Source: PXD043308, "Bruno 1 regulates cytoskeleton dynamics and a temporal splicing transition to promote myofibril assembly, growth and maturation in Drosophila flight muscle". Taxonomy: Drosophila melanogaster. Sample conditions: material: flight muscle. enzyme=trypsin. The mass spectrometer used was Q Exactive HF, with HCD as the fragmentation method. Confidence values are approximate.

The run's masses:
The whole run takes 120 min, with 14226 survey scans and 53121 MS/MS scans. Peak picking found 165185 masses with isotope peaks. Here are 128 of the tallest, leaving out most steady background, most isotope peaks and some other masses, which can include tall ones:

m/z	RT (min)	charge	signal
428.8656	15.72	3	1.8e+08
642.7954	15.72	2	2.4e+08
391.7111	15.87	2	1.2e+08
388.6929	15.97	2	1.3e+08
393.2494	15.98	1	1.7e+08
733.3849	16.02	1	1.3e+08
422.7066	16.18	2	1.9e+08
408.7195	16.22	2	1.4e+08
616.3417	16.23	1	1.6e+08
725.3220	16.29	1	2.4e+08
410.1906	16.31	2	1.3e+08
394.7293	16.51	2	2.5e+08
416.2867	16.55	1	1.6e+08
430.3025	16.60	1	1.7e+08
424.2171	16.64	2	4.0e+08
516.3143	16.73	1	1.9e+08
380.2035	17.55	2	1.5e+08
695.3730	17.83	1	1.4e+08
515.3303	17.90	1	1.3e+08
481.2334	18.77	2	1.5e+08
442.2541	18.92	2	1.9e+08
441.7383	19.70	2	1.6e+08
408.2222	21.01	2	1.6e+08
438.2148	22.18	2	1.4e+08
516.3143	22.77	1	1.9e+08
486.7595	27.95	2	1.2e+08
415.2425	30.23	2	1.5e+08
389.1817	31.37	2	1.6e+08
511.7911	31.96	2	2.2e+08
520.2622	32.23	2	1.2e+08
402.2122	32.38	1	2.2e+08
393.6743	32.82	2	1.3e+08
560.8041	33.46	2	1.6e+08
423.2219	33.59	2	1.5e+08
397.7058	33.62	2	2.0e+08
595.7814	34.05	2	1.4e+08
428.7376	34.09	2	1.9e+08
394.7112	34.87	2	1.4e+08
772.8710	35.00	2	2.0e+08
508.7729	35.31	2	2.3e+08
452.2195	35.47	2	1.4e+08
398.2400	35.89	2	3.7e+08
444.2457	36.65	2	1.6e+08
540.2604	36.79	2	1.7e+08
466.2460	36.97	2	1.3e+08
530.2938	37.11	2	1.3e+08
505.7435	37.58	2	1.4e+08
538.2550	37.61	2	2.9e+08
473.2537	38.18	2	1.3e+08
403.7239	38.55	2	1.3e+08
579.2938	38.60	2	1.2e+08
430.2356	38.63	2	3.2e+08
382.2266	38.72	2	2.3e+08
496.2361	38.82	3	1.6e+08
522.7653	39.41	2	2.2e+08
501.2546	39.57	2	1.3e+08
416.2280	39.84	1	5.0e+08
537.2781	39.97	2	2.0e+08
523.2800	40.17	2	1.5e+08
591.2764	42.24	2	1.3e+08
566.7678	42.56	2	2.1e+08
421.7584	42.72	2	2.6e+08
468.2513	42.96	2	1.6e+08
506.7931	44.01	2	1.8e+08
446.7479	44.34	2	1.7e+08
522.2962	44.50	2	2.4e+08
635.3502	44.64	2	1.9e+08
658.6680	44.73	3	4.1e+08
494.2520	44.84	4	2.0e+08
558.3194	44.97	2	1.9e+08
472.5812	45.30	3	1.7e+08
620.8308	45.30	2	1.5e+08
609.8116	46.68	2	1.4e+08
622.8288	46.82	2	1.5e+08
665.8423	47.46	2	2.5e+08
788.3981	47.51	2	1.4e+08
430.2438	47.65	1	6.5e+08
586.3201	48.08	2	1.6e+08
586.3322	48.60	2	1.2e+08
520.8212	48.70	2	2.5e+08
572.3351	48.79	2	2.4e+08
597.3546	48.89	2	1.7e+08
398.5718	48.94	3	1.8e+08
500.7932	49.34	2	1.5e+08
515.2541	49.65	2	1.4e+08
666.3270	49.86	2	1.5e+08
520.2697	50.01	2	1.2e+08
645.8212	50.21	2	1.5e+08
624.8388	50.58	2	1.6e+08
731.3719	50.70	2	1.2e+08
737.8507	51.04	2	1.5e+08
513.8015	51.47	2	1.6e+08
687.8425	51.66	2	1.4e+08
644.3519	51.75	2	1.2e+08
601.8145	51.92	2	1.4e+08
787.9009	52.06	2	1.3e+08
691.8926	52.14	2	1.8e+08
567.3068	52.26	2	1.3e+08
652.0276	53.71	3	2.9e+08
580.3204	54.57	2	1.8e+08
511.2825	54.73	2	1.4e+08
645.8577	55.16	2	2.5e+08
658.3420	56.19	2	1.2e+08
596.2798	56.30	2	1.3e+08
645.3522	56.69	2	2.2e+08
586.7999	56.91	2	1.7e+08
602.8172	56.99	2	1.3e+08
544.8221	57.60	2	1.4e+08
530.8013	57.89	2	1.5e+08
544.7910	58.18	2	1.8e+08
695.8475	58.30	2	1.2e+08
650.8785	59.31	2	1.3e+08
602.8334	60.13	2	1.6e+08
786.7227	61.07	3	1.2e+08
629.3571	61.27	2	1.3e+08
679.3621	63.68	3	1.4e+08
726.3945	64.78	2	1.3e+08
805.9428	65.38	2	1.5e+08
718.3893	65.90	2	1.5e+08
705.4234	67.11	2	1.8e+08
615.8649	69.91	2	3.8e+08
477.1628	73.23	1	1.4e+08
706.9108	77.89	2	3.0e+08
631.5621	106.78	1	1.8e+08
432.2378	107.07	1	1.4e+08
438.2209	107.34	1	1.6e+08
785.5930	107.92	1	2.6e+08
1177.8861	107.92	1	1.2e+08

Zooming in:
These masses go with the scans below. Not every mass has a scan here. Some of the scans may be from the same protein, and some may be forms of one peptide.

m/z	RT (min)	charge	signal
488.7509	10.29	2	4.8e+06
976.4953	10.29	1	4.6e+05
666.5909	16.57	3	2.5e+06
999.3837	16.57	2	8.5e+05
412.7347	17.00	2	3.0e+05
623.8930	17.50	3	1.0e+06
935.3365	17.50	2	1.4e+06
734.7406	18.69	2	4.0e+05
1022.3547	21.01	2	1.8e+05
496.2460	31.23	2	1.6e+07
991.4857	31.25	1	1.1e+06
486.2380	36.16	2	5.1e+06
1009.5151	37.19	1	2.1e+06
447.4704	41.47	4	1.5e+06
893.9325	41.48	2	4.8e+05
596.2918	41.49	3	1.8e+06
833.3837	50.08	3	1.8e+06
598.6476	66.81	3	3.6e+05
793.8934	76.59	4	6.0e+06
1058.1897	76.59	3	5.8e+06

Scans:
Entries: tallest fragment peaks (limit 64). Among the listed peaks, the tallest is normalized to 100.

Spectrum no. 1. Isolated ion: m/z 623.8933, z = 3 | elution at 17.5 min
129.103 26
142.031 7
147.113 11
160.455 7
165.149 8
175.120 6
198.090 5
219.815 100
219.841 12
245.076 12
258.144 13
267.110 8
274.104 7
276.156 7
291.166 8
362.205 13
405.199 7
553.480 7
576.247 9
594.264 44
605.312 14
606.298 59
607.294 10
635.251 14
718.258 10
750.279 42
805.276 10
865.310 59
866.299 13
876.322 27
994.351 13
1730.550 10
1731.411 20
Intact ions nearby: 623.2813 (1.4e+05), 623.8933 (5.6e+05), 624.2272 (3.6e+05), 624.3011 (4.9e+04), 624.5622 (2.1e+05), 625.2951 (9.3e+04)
Putative peptide: ASDKDDEDEDDDDEEK
Conf.: near certain
Alternatives: -
Matched peaks: 129.103 = y1-H2O, 147.113 = y1, 258.144 = y2-H2O, 274.104 = b3, 276.156 = y2, 405.199 = y3, 635.251 = y5, 750.279 = y6, 865.310 = y7, 876.322 = b8, 994.351 = y8

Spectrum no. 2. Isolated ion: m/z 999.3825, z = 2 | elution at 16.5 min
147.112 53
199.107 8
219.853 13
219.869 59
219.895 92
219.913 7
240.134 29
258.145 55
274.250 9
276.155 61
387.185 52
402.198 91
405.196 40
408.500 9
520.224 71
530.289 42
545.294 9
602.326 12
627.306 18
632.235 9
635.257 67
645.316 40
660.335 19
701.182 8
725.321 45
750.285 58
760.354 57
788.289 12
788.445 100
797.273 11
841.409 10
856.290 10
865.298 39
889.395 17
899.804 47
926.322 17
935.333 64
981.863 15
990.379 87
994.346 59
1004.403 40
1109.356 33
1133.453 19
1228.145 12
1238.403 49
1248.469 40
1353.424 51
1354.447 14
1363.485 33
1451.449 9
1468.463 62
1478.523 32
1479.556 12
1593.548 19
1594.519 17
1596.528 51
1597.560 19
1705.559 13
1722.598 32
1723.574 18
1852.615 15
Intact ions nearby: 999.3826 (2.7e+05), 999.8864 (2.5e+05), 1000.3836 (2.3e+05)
Relative to scan 1, this peptide measures about 128.09 Da heavier. The peaks in common include that scan's y1, y2, y3, y5, y6, y7 and y8. Moved by the same mass: that scan's b3 to 402.198 (b4 here), b8 to 1004.403 (b9 here).
Putative peptide: KASDKDDEDEDDDDEEK
Conf.: near certain
Alternatives: -
Matched peaks: 147.112 = y1, 258.145 = y2-H2O, 276.155 = y2, 387.185 = y3-H2O, 402.198 = b4, 405.196 = y3, 520.224 = y4, 530.289 = b5, 627.306 = b6-H2O, 635.257 = y5, 645.316 = b6, 750.285 = y6, 760.354 = b7, 788.289 = b14-H2O++, 797.273 = b14++, 856.290 = y14++, 865.298 = y7, 889.395 = b8, 899.804 = y15++, 926.322 = b16++, 935.333 = y16++, 990.379 = precursor-H2O++, 994.346 = y8, 1004.403 = b9, 1109.356 = y9, 1133.453 = b10, 1238.403 = y10, 1248.469 = b11, 1353.424 = y11, 1363.485 = b12, 1451.449 = y12-NH3, 1468.463 = y12, 1478.523 = b13, 1593.548 = b14, 1596.528 = y13, 1705.559 = b15-NH3, 1722.598 = b15, 1852.615 = y16-NH3

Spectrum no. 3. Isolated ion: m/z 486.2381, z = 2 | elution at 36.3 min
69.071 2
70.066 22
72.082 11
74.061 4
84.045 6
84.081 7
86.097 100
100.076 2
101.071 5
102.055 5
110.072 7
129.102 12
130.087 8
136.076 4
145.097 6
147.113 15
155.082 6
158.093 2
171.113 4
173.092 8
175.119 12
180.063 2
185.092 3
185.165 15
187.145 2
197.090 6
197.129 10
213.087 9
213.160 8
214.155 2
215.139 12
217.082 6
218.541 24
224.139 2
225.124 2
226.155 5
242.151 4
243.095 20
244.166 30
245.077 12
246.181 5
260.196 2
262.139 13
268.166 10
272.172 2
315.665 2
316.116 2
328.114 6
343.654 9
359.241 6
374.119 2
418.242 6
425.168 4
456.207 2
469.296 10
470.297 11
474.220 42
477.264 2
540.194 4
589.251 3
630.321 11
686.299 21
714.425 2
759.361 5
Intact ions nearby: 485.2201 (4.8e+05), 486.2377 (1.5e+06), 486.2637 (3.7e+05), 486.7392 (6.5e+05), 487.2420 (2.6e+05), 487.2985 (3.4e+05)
Putative peptide: ATIPDPDDK
Conf.: near certain
Alternatives: -
Matched peaks: 70.066 = immonium P, 74.061 = immonium T, 84.081 = immonium K-NH3, 86.097 = immonium L/I, 129.102 = y1-H2O, 130.087 = y1-NH3, 145.097 = a2, 147.113 = y1, 155.082 = b2-H2O, 173.092 = b2, 185.092 = PD-CO internal, 187.145 = TI-CO internal, 197.129 = TI-H2O internal, 213.087 = PD internal, 215.139 = TI internal, 262.139 = y2, 268.166 = b3-H2O, 328.114 = DPD internal, 343.654 = y6++, 425.168 = PDPD internal, 456.207 = y4-H2O, 474.220 = y4, 540.194 = PDPDD internal, 589.251 = y5, 686.299 = y6

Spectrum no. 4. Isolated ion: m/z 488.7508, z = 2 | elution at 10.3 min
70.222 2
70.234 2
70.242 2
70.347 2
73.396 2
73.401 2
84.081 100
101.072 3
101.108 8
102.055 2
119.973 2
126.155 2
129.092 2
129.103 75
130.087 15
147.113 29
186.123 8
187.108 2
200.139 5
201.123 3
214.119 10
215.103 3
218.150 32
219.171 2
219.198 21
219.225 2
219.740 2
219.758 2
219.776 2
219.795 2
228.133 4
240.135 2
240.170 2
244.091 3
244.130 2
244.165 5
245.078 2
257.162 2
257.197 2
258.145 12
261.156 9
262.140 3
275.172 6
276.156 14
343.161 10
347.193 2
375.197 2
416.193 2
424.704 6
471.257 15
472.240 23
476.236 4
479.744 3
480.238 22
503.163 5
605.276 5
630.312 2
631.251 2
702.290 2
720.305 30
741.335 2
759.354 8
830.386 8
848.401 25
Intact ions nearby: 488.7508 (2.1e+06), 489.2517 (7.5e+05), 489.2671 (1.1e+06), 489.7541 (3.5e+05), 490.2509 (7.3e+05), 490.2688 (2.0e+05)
Putative peptide: KKDEEEAK
Conf.: near certain
Alternatives: -
Matched peaks: 84.081 = immonium K-NH3, 101.108 = a1, 102.055 = immonium E, 129.103 = y1-H2O, 130.087 = y1-NH3, 147.113 = y1, 200.139 = y2-H2O, 201.123 = y2-NH3, 218.150 = y2, 240.170 = b2-NH3, 257.197 = b2, 347.193 = y3, 416.193 = y7-NH3++, 424.704 = y7++, 476.236 = y4, 479.744 = precursor-H2O++, 480.238 = precursor-NH3++, 503.163 = DEEE internal, 605.276 = y5, 630.312 = b5, 702.290 = y6-H2O, 720.305 = y6, 741.335 = b6-H2O, 759.354 = b6, 830.386 = b7, 848.401 = y7

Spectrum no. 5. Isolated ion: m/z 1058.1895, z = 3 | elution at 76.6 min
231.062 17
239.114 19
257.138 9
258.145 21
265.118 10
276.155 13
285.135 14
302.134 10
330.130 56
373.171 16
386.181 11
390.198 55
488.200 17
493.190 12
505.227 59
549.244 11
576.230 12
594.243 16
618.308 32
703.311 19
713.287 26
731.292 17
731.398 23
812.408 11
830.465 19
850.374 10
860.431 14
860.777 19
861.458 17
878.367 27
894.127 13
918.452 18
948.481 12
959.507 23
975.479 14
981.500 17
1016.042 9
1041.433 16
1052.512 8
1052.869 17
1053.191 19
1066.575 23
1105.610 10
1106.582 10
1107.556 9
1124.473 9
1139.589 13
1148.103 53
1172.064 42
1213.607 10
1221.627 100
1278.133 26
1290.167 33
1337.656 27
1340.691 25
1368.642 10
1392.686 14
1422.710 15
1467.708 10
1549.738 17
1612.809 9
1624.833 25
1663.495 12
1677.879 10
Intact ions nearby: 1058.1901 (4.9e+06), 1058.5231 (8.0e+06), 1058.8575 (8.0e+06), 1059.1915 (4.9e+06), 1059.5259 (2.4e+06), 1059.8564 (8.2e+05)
Putative peptide: DDVYTHFYTLIVRPDNTYEVLIDNEK
Conf.: near certain
Alternatives: -
Matched peaks: 231.062 = b2, 239.114 = TH internal, 257.138 = HF-CO internal, 258.145 = y2-H2O, 265.118 = YT internal, 276.155 = y2, 285.135 = HF internal, 302.134 = a3, 330.130 = b3, 373.171 = y3-NH3, 386.181 = THF internal, 390.198 = y3, 488.200 = y4-NH3, 493.190 = b4, 505.227 = y4, 549.244 = YTHF internal, 576.230 = b5-H2O, 594.243 = b5, 618.308 = y5, 713.287 = b6-H2O, 731.292 = b6, 731.398 = y6, 812.408 = b13++, 830.465 = y7, 850.374 = a7, 878.367 = b7, 918.452 = b15++, 948.481 = y23+++, 959.507 = y8, 975.479 = b16++, 981.500 = y24+++, 1016.042 = y17++, 1041.433 = b8, 1052.512 = precursor-NH3+++, 1066.575 = y18++, 1124.473 = b9-H2O, 1139.589 = y19-NH3++, 1148.103 = y19++, 1172.064 = b19++, 1221.627 = y20++, 1278.133 = b21++, 1290.167 = y21++, 1337.656 = y11, 1340.691 = y22++, 1368.642 = b11, 1467.708 = b12, 1549.738 = y13

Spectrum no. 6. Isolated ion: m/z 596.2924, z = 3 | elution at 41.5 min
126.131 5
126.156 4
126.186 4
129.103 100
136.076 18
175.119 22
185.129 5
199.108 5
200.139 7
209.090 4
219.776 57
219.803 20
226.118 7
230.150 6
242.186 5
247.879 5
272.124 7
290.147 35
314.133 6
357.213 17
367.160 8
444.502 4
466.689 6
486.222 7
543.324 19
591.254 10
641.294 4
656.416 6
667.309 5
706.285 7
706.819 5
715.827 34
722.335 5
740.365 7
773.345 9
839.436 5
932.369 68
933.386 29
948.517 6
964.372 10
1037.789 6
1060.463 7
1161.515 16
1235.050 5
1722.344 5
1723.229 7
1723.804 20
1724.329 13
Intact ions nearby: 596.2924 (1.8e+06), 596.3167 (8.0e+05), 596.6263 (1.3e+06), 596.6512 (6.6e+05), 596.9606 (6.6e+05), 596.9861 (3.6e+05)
Putative peptide: IKDPTATKPEDWDDR
Conf.: near certain
Alternatives: -
Matched peaks: 175.119 = y1, 242.186 = b2, 290.147 = y2, 314.133 = DPT internal, 357.213 = b3, 466.689 = y7++, 591.254 = y4, 667.309 = y11++, 706.285 = y5, 706.819 = y12-H2O++, 715.827 = y12++, 740.365 = b13-H2O++, 773.345 = y13++, 932.369 = y7, 1060.463 = y8, 1161.515 = y9

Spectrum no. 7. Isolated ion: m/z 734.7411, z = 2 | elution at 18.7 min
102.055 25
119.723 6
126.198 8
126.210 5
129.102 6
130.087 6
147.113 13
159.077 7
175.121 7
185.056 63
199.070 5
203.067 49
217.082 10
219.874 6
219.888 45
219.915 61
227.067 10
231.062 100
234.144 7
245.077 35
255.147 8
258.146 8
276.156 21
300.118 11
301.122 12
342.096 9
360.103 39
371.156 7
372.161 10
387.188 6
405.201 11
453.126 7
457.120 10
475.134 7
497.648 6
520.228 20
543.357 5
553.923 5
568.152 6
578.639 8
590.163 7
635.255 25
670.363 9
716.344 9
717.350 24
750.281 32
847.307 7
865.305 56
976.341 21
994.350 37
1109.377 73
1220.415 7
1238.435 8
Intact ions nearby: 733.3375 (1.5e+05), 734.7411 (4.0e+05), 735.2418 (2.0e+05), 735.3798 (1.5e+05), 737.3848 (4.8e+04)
Relative to scan 1, the neutral mass is about 401.19 Da lighter. Recurring here: scan 1's y1, y2, y3, y5, y6, y7 and y8. Shifted by that mass: that scan's b8 to 475.134 (b4 here).
Putative peptide: DDEDEDDDDEEK
Conf.: near certain
Alternatives: -
Matched peaks: 102.055 = immonium E, 129.102 = y1-H2O, 130.087 = y1-NH3, 147.113 = y1, 203.067 = a2, 217.082 = DE-CO internal, 227.067 = DE-H2O internal, 231.062 = b2, 245.077 = DE internal, 258.146 = y2-H2O, 276.156 = y2, 342.096 = b3-H2O, 360.103 = b3, 387.188 = y3-H2O, 405.201 = y3, 457.120 = b4-H2O, 475.134 = b4, 520.228 = y4, 635.255 = y5, 750.281 = y6, 847.307 = y7-H2O, 865.305 = y7, 976.341 = y8-H2O, 994.350 = y8, 1109.377 = y9, 1220.415 = y10-H2O, 1238.435 = y10

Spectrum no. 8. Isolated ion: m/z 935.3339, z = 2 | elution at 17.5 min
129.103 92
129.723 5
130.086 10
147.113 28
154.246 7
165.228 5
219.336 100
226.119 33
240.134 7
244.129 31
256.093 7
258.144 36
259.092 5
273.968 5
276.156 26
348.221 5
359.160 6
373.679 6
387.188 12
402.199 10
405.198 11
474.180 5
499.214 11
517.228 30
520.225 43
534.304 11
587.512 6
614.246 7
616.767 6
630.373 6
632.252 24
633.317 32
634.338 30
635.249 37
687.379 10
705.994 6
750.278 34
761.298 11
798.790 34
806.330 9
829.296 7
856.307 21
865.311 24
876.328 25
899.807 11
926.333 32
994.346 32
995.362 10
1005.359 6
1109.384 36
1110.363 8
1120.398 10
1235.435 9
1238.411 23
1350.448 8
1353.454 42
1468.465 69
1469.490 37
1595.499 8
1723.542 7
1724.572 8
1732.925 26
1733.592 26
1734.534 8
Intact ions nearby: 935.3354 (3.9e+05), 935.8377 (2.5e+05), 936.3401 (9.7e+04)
Same neutral mass as scan 1, in a different charge state and at about the same time. Shared peaks include scan 1's b8, y1, y2, y3, y5, y6, y7 and y8.
Putative peptide: ASDKDDEDEDDDDEEK
Conf.: near certain
Alternatives: -
Matched peaks: 129.103 = y1-H2O, 130.086 = y1-NH3, 147.113 = y1, 244.129 = DK internal, 256.093 = b3-H2O, 258.144 = y2-H2O, 259.092 = EE internal, 276.156 = y2, 387.188 = y3-H2O, 402.199 = b4, 405.198 = y3, 474.180 = DKDD internal, 499.214 = b5-H2O, 517.228 = b5, 520.225 = y4, 614.246 = b6-H2O, 632.252 = b6, 635.249 = y5, 750.278 = y6, 761.298 = b7, 798.790 = y13++, 856.307 = y14++, 865.311 = y7, 876.328 = b8, 899.807 = y15++, 926.333 = precursor-H2O++, 994.346 = y8, 1005.359 = b9, 1109.384 = y9, 1120.398 = b10, 1235.435 = b11, 1238.411 = y10, 1350.448 = b12, 1353.454 = y11, 1468.465 = y12, 1723.542 = b15

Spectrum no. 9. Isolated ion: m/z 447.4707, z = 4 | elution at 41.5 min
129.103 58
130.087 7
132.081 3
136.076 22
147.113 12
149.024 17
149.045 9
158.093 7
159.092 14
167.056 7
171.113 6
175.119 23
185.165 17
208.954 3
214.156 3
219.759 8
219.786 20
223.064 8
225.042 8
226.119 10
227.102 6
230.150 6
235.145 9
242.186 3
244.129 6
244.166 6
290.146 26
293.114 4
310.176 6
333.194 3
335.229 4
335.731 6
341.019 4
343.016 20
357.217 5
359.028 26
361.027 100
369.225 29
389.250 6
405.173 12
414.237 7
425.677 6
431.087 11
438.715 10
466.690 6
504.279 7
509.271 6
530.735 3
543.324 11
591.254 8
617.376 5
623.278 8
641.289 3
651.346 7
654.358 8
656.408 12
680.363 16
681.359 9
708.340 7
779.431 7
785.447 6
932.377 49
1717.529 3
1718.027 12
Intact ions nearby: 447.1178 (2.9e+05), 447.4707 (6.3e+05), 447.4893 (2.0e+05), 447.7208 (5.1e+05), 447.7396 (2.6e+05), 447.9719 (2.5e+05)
Same neutral mass as scan 6, at another charge and at about the same time. The peaks in common include that scan's b2, b3, y1, y2, y4, y7 and y7++.
Putative peptide: IKDPTATKPEDWDDR
Conf.: near certain
Alternatives: -
Matched peaks: 158.093 = y1-NH3, 159.092 = immonium W, 175.119 = y1, 242.186 = b2, 290.146 = y2, 357.217 = b3, 405.173 = y3, 466.690 = y7++, 530.735 = y8++, 591.254 = y4, 932.377 = y7

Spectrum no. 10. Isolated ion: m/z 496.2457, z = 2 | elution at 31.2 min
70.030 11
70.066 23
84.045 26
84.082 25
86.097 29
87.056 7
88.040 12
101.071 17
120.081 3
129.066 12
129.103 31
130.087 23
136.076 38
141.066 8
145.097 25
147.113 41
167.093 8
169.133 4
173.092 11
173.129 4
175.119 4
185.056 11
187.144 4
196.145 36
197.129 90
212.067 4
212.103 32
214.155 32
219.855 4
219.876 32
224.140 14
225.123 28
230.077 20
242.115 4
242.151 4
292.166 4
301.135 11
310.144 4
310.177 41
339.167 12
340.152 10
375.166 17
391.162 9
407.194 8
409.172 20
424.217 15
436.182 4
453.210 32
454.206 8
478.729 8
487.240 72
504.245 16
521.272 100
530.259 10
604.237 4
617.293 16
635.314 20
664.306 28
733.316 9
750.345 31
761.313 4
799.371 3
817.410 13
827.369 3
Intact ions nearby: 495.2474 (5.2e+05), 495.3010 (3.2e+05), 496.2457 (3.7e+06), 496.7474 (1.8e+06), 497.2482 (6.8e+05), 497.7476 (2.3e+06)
Putative peptide: QLDNPNYK
Conf.: near certain
Alternatives: -
Matched peaks: 70.066 = immonium P, 84.045 = immonium Q-NH3, 84.082 = immonium K-NH3, 86.097 = immonium L/I, 87.056 = immonium N, 88.040 = immonium D, 101.071 = a1, 129.103 = y1-H2O, 130.087 = y1-NH3, 136.076 = immonium Y, 147.113 = y1, 212.103 = NP internal, 214.155 = a2, 224.140 = b2-H2O, 225.123 = b2-NH3, 230.077 = DN internal, 242.151 = b2, 292.166 = y2-H2O, 310.177 = y2, 339.167 = b3-H2O, 340.152 = b3-NH3, 375.166 = PNY internal, 407.194 = y3-NH3, 424.217 = y3, 453.210 = b4-H2O, 487.240 = precursor-H2O++, 504.245 = y4-NH3, 521.272 = y4, 635.314 = y5, 664.306 = b6-H2O, 733.316 = y6-NH3, 750.345 = y6, 827.369 = b7-H2O

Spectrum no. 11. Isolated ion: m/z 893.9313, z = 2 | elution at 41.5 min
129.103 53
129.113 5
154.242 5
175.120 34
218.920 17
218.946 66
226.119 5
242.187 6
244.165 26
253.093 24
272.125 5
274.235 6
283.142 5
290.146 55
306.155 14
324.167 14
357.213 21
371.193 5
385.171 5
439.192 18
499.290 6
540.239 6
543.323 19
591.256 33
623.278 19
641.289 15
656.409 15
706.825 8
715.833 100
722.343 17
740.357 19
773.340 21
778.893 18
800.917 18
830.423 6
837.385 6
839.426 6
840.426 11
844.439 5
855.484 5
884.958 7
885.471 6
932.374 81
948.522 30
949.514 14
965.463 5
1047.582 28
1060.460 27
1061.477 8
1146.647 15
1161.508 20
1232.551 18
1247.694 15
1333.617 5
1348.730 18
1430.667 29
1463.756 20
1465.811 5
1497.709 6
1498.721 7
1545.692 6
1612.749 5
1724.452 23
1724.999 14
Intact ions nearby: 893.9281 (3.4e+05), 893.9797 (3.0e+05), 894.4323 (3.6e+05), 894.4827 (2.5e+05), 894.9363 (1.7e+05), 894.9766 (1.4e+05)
Same neutral mass as scan 9, at another charge and at about the same time. Shared peaks include scan 9's b2, b3, y1, y2, y4 and y7.
Putative peptide: IKDPTATKPEDWDDR
Conf.: near certain
Alternatives: -
Matched peaks: 129.113 = immonium R, 175.120 = y1, 242.187 = b2, 290.146 = y2, 357.213 = b3, 371.193 = PTAT internal, 385.171 = DPTA internal, 499.290 = PTATK internal, 591.256 = y4, 706.825 = y12-H2O++, 715.833 = y12++, 740.357 = b13-H2O++, 773.340 = y13++, 837.385 = y14++, 855.484 = b8, 932.374 = y7, 1060.460 = y8, 1161.508 = y9, 1232.551 = y10, 1333.617 = y11, 1430.667 = y12, 1497.709 = b13, 1498.721 = b13 iso1, 1545.692 = y13, 1612.749 = b14
Further peaks fit a co-eluting peptide: VSHDTTVVYELGNKPK/2 at m/z 893.98, with 244.165 = y2, 324.167 = b3, 439.192 = b4, 540.239 = b5, 543.323 = y5, 641.289 = b6, 656.409 = y6, 839.426 = b8, 1047.582 = y9, 1146.647 = y10, 1247.694 = y11

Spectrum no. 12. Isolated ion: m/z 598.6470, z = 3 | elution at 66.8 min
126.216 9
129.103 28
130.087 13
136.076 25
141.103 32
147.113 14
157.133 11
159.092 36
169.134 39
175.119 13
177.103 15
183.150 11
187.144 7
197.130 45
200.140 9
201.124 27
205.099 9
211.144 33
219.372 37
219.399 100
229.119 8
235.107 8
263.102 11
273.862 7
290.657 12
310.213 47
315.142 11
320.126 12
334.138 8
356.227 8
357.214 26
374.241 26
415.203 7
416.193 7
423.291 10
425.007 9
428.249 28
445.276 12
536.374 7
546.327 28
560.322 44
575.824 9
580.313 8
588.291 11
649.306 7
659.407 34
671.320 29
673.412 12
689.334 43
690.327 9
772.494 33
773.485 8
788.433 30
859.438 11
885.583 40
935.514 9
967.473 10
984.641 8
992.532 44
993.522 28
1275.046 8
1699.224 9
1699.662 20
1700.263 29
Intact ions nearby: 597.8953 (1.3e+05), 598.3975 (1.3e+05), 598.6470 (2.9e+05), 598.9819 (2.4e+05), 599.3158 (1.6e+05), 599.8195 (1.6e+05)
Putative peptide: K(cam)EIC(cam)TLGFDLWQVK
Conf.: toss-up
Alternatives: KE(cam)IC(cam)TLGFDLWQVK - long shot; (cam)-KEIC(cam)TLGFDLWQVK - long shot
Matched peaks for the leading candidate: 129.103 = y1-H2O, 130.087 = y1-NH3, 147.113 = y1, 159.092 = immonium W, 320.126 = GFD internal, 357.214 = y3-NH3, 374.241 = y3, 415.203 = DLW internal, 428.249 = b3, 560.322 = y4, 588.291 = b4, 671.320 = b5-H2O, 673.412 = y5, 689.334 = b5, 788.433 = y6, 859.438 = b7, 935.514 = y7, 992.532 = y8

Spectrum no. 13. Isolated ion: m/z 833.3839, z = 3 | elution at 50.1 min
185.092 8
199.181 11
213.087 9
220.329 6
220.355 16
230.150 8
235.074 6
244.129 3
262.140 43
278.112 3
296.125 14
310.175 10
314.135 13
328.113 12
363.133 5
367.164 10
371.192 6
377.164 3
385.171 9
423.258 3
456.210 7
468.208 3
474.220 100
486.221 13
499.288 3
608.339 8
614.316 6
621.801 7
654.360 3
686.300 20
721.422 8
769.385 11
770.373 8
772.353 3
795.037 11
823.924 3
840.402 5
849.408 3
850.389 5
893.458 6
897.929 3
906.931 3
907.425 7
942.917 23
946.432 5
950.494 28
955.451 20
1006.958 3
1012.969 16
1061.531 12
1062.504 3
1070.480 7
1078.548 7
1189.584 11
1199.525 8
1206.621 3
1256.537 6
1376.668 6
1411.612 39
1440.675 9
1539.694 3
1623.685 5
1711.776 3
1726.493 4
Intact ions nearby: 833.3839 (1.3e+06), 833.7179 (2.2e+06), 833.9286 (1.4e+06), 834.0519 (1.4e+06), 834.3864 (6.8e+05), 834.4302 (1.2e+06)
Compared with scan 3, the neutral mass is about 1526.67 Da heavier. Shared peaks include that scan's y2, y4 and y6.
Putative peptide: DPTATKPEDWDDRATIPDPDDK
Conf.: near certain
Alternatives: -
Matched peaks: 185.092 = a2, 213.087 = b2, 230.150 = TK internal, 244.129 = y2-H2O, 262.140 = y2, 296.125 = b3-H2O, 314.135 = b3, 328.113 = DPD internal, 367.164 = b4-H2O, 371.192 = PTAT internal, 377.164 = y3, 385.171 = b4, 456.210 = y4-H2O, 468.208 = b5-H2O, 474.220 = y4, 486.221 = b5, 499.288 = PTATK internal, 614.316 = b6, 621.801 = y11++, 686.300 = y6, 772.353 = y13++, 795.037 = y21+++, 840.402 = b8, 850.389 = b15++, 897.929 = b16-H2O++, 906.931 = b16++, 907.425 = b16++ iso1, 942.917 = y16++, 946.432 = b17-H2O++, 955.451 = b9, 1006.958 = y17++, 1012.969 = b18++, 1256.537 = b11
Further peaks fit a co-eluting peptide: IISM(ox)QQGGDLGQIYK/2 at m/z 833.93, with 310.175 = y2, 423.258 = y3, 608.339 = y5, 721.422 = y6, 950.494 = y9, 1078.548 = y10, 1440.675 = y13

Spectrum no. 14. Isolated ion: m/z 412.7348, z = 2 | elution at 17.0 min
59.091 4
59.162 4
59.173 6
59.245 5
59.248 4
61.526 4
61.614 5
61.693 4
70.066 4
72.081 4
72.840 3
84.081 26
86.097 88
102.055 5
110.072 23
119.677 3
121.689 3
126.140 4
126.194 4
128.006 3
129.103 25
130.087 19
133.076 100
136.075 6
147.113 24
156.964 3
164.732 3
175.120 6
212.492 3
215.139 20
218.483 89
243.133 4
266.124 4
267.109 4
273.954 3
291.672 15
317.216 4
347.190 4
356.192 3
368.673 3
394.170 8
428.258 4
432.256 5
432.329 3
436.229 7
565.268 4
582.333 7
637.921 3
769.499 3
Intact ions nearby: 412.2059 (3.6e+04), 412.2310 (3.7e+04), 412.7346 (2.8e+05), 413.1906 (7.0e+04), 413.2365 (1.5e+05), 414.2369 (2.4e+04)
Putative peptide: LEHQGIK
Conf.: likely
Alternatives: -
Matched peaks: 84.081 = immonium K-NH3, 86.097 = immonium L/I, 102.055 = immonium E, 110.072 = immonium H, 129.103 = y1-H2O, 130.087 = y1-NH3, 147.113 = y1, 215.139 = a2, 243.133 = b2, 291.672 = y5++, 317.216 = y3, 347.190 = y6-H2O++, 356.192 = y6++, 428.258 = y4-NH3, 436.229 = HQGI internal, 565.268 = b5, 582.333 = y5

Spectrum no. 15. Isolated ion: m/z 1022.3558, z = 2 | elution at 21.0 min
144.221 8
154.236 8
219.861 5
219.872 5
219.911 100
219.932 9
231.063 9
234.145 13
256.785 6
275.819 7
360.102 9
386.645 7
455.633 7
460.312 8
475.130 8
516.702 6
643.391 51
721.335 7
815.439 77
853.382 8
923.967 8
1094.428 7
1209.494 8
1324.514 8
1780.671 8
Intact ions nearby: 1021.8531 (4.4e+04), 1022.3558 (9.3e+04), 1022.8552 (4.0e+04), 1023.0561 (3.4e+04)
Putative peptide: DDEDEDDDDEEKDDESK picked at isotope +1
Conf.: near certain
Alternatives: -
Matched peaks: 231.063 = b2, 234.145 = y2, 360.102 = b3, 475.130 = b4, 721.335 = y6, 1094.428 = y9, 1209.494 = y10, 1324.514 = y11

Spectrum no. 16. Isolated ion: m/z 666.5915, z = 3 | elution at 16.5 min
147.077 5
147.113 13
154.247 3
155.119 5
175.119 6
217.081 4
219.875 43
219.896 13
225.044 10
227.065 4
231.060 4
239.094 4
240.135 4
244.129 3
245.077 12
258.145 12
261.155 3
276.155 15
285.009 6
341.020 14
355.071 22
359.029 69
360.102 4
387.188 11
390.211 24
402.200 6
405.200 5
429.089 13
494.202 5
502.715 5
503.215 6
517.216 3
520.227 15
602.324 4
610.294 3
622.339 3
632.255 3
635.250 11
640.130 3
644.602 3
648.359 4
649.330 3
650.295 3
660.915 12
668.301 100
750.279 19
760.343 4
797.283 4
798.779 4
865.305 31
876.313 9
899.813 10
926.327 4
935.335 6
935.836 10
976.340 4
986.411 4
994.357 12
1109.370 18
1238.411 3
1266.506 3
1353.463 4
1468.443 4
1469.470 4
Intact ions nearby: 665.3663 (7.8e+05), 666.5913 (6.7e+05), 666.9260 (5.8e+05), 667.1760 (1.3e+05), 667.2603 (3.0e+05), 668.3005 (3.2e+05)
The same neutral mass as scan 2, at another charge and at about the same time. The peaks in common include scan 2's y6, y7, y8, y9, y10, y12, y15++ and y16++.
Putative peptide: KASDKDDEDEDDDDEEK
Conf.: near certain
Alternatives: -
Matched peaks: 147.113 = y1, 258.145 = y2-H2O, 276.155 = y2, 360.102 = DDE internal, 387.188 = y3-H2O, 402.200 = b4, 405.200 = y3, 494.202 = b9-NH3++, 502.715 = b9++, 503.215 = b9++ iso1, 520.227 = y4, 635.250 = y5, 660.915 = precursor-NH3+++, 750.279 = y6, 760.343 = b7, 797.283 = b14++, 798.779 = y13++, 865.305 = y7, 899.813 = y15++, 926.327 = b16++, 935.335 = y16++, 935.836 = y16++ iso1, 976.340 = y8-H2O, 986.411 = b9-H2O, 994.357 = y8, 1109.370 = y9, 1238.411 = y10, 1353.463 = y11, 1468.443 = y12

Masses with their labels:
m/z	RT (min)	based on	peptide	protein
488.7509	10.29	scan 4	KKDEEEAK	Calr
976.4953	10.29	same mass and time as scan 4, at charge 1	KKDEEEAK	Calr
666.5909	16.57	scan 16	KASDKDDEDEDDDDEEK	Calr
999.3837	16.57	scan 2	KASDKDDEDEDDDDEEK	Calr
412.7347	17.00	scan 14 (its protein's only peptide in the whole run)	LEHQGIK (uncertain)	Vps26, if the peptide is right (rests on one peptide)
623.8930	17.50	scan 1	ASDKDDEDEDDDDEEK	Calr
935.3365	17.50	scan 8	ASDKDDEDEDDDDEEK	Calr
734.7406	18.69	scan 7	DDEDEDDDDEEK	Calr
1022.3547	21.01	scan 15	DDEDEDDDDEEKDDESK picked at isotope +1	Calr
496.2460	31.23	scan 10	QLDNPNYK	Calr
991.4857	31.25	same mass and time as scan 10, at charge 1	QLDNPNYK	Calr
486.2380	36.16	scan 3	ATIPDPDDK	Calr
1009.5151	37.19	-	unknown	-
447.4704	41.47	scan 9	IKDPTATKPEDWDDR	Calr
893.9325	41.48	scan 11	IKDPTATKPEDWDDR	Calr
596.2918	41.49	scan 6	IKDPTATKPEDWDDR	Calr
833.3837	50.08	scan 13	DPTATKPEDWDDRATIPDPDDK	Calr
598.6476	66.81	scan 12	K(cam)EIC(cam)TLGFDLWQVK (only a guess)	Calr, if the peptide is right
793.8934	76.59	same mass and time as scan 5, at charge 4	DDVYTHFYTLIVRPDNTYEVLIDNEK	Calr
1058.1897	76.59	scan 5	DDVYTHFYTLIVRPDNTYEVLIDNEK	Calr

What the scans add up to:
- Scans 1, 2, 3, 4, 5, 6, 7, 8, 9, 10, 11, 13, 15 and 16: 10 peptides of Calreticulin (Calr, P29413). These scans cover residues 165-190, 208-231, 279-286 and 366-395 of its 406 residues. Scan 12 may belong here too.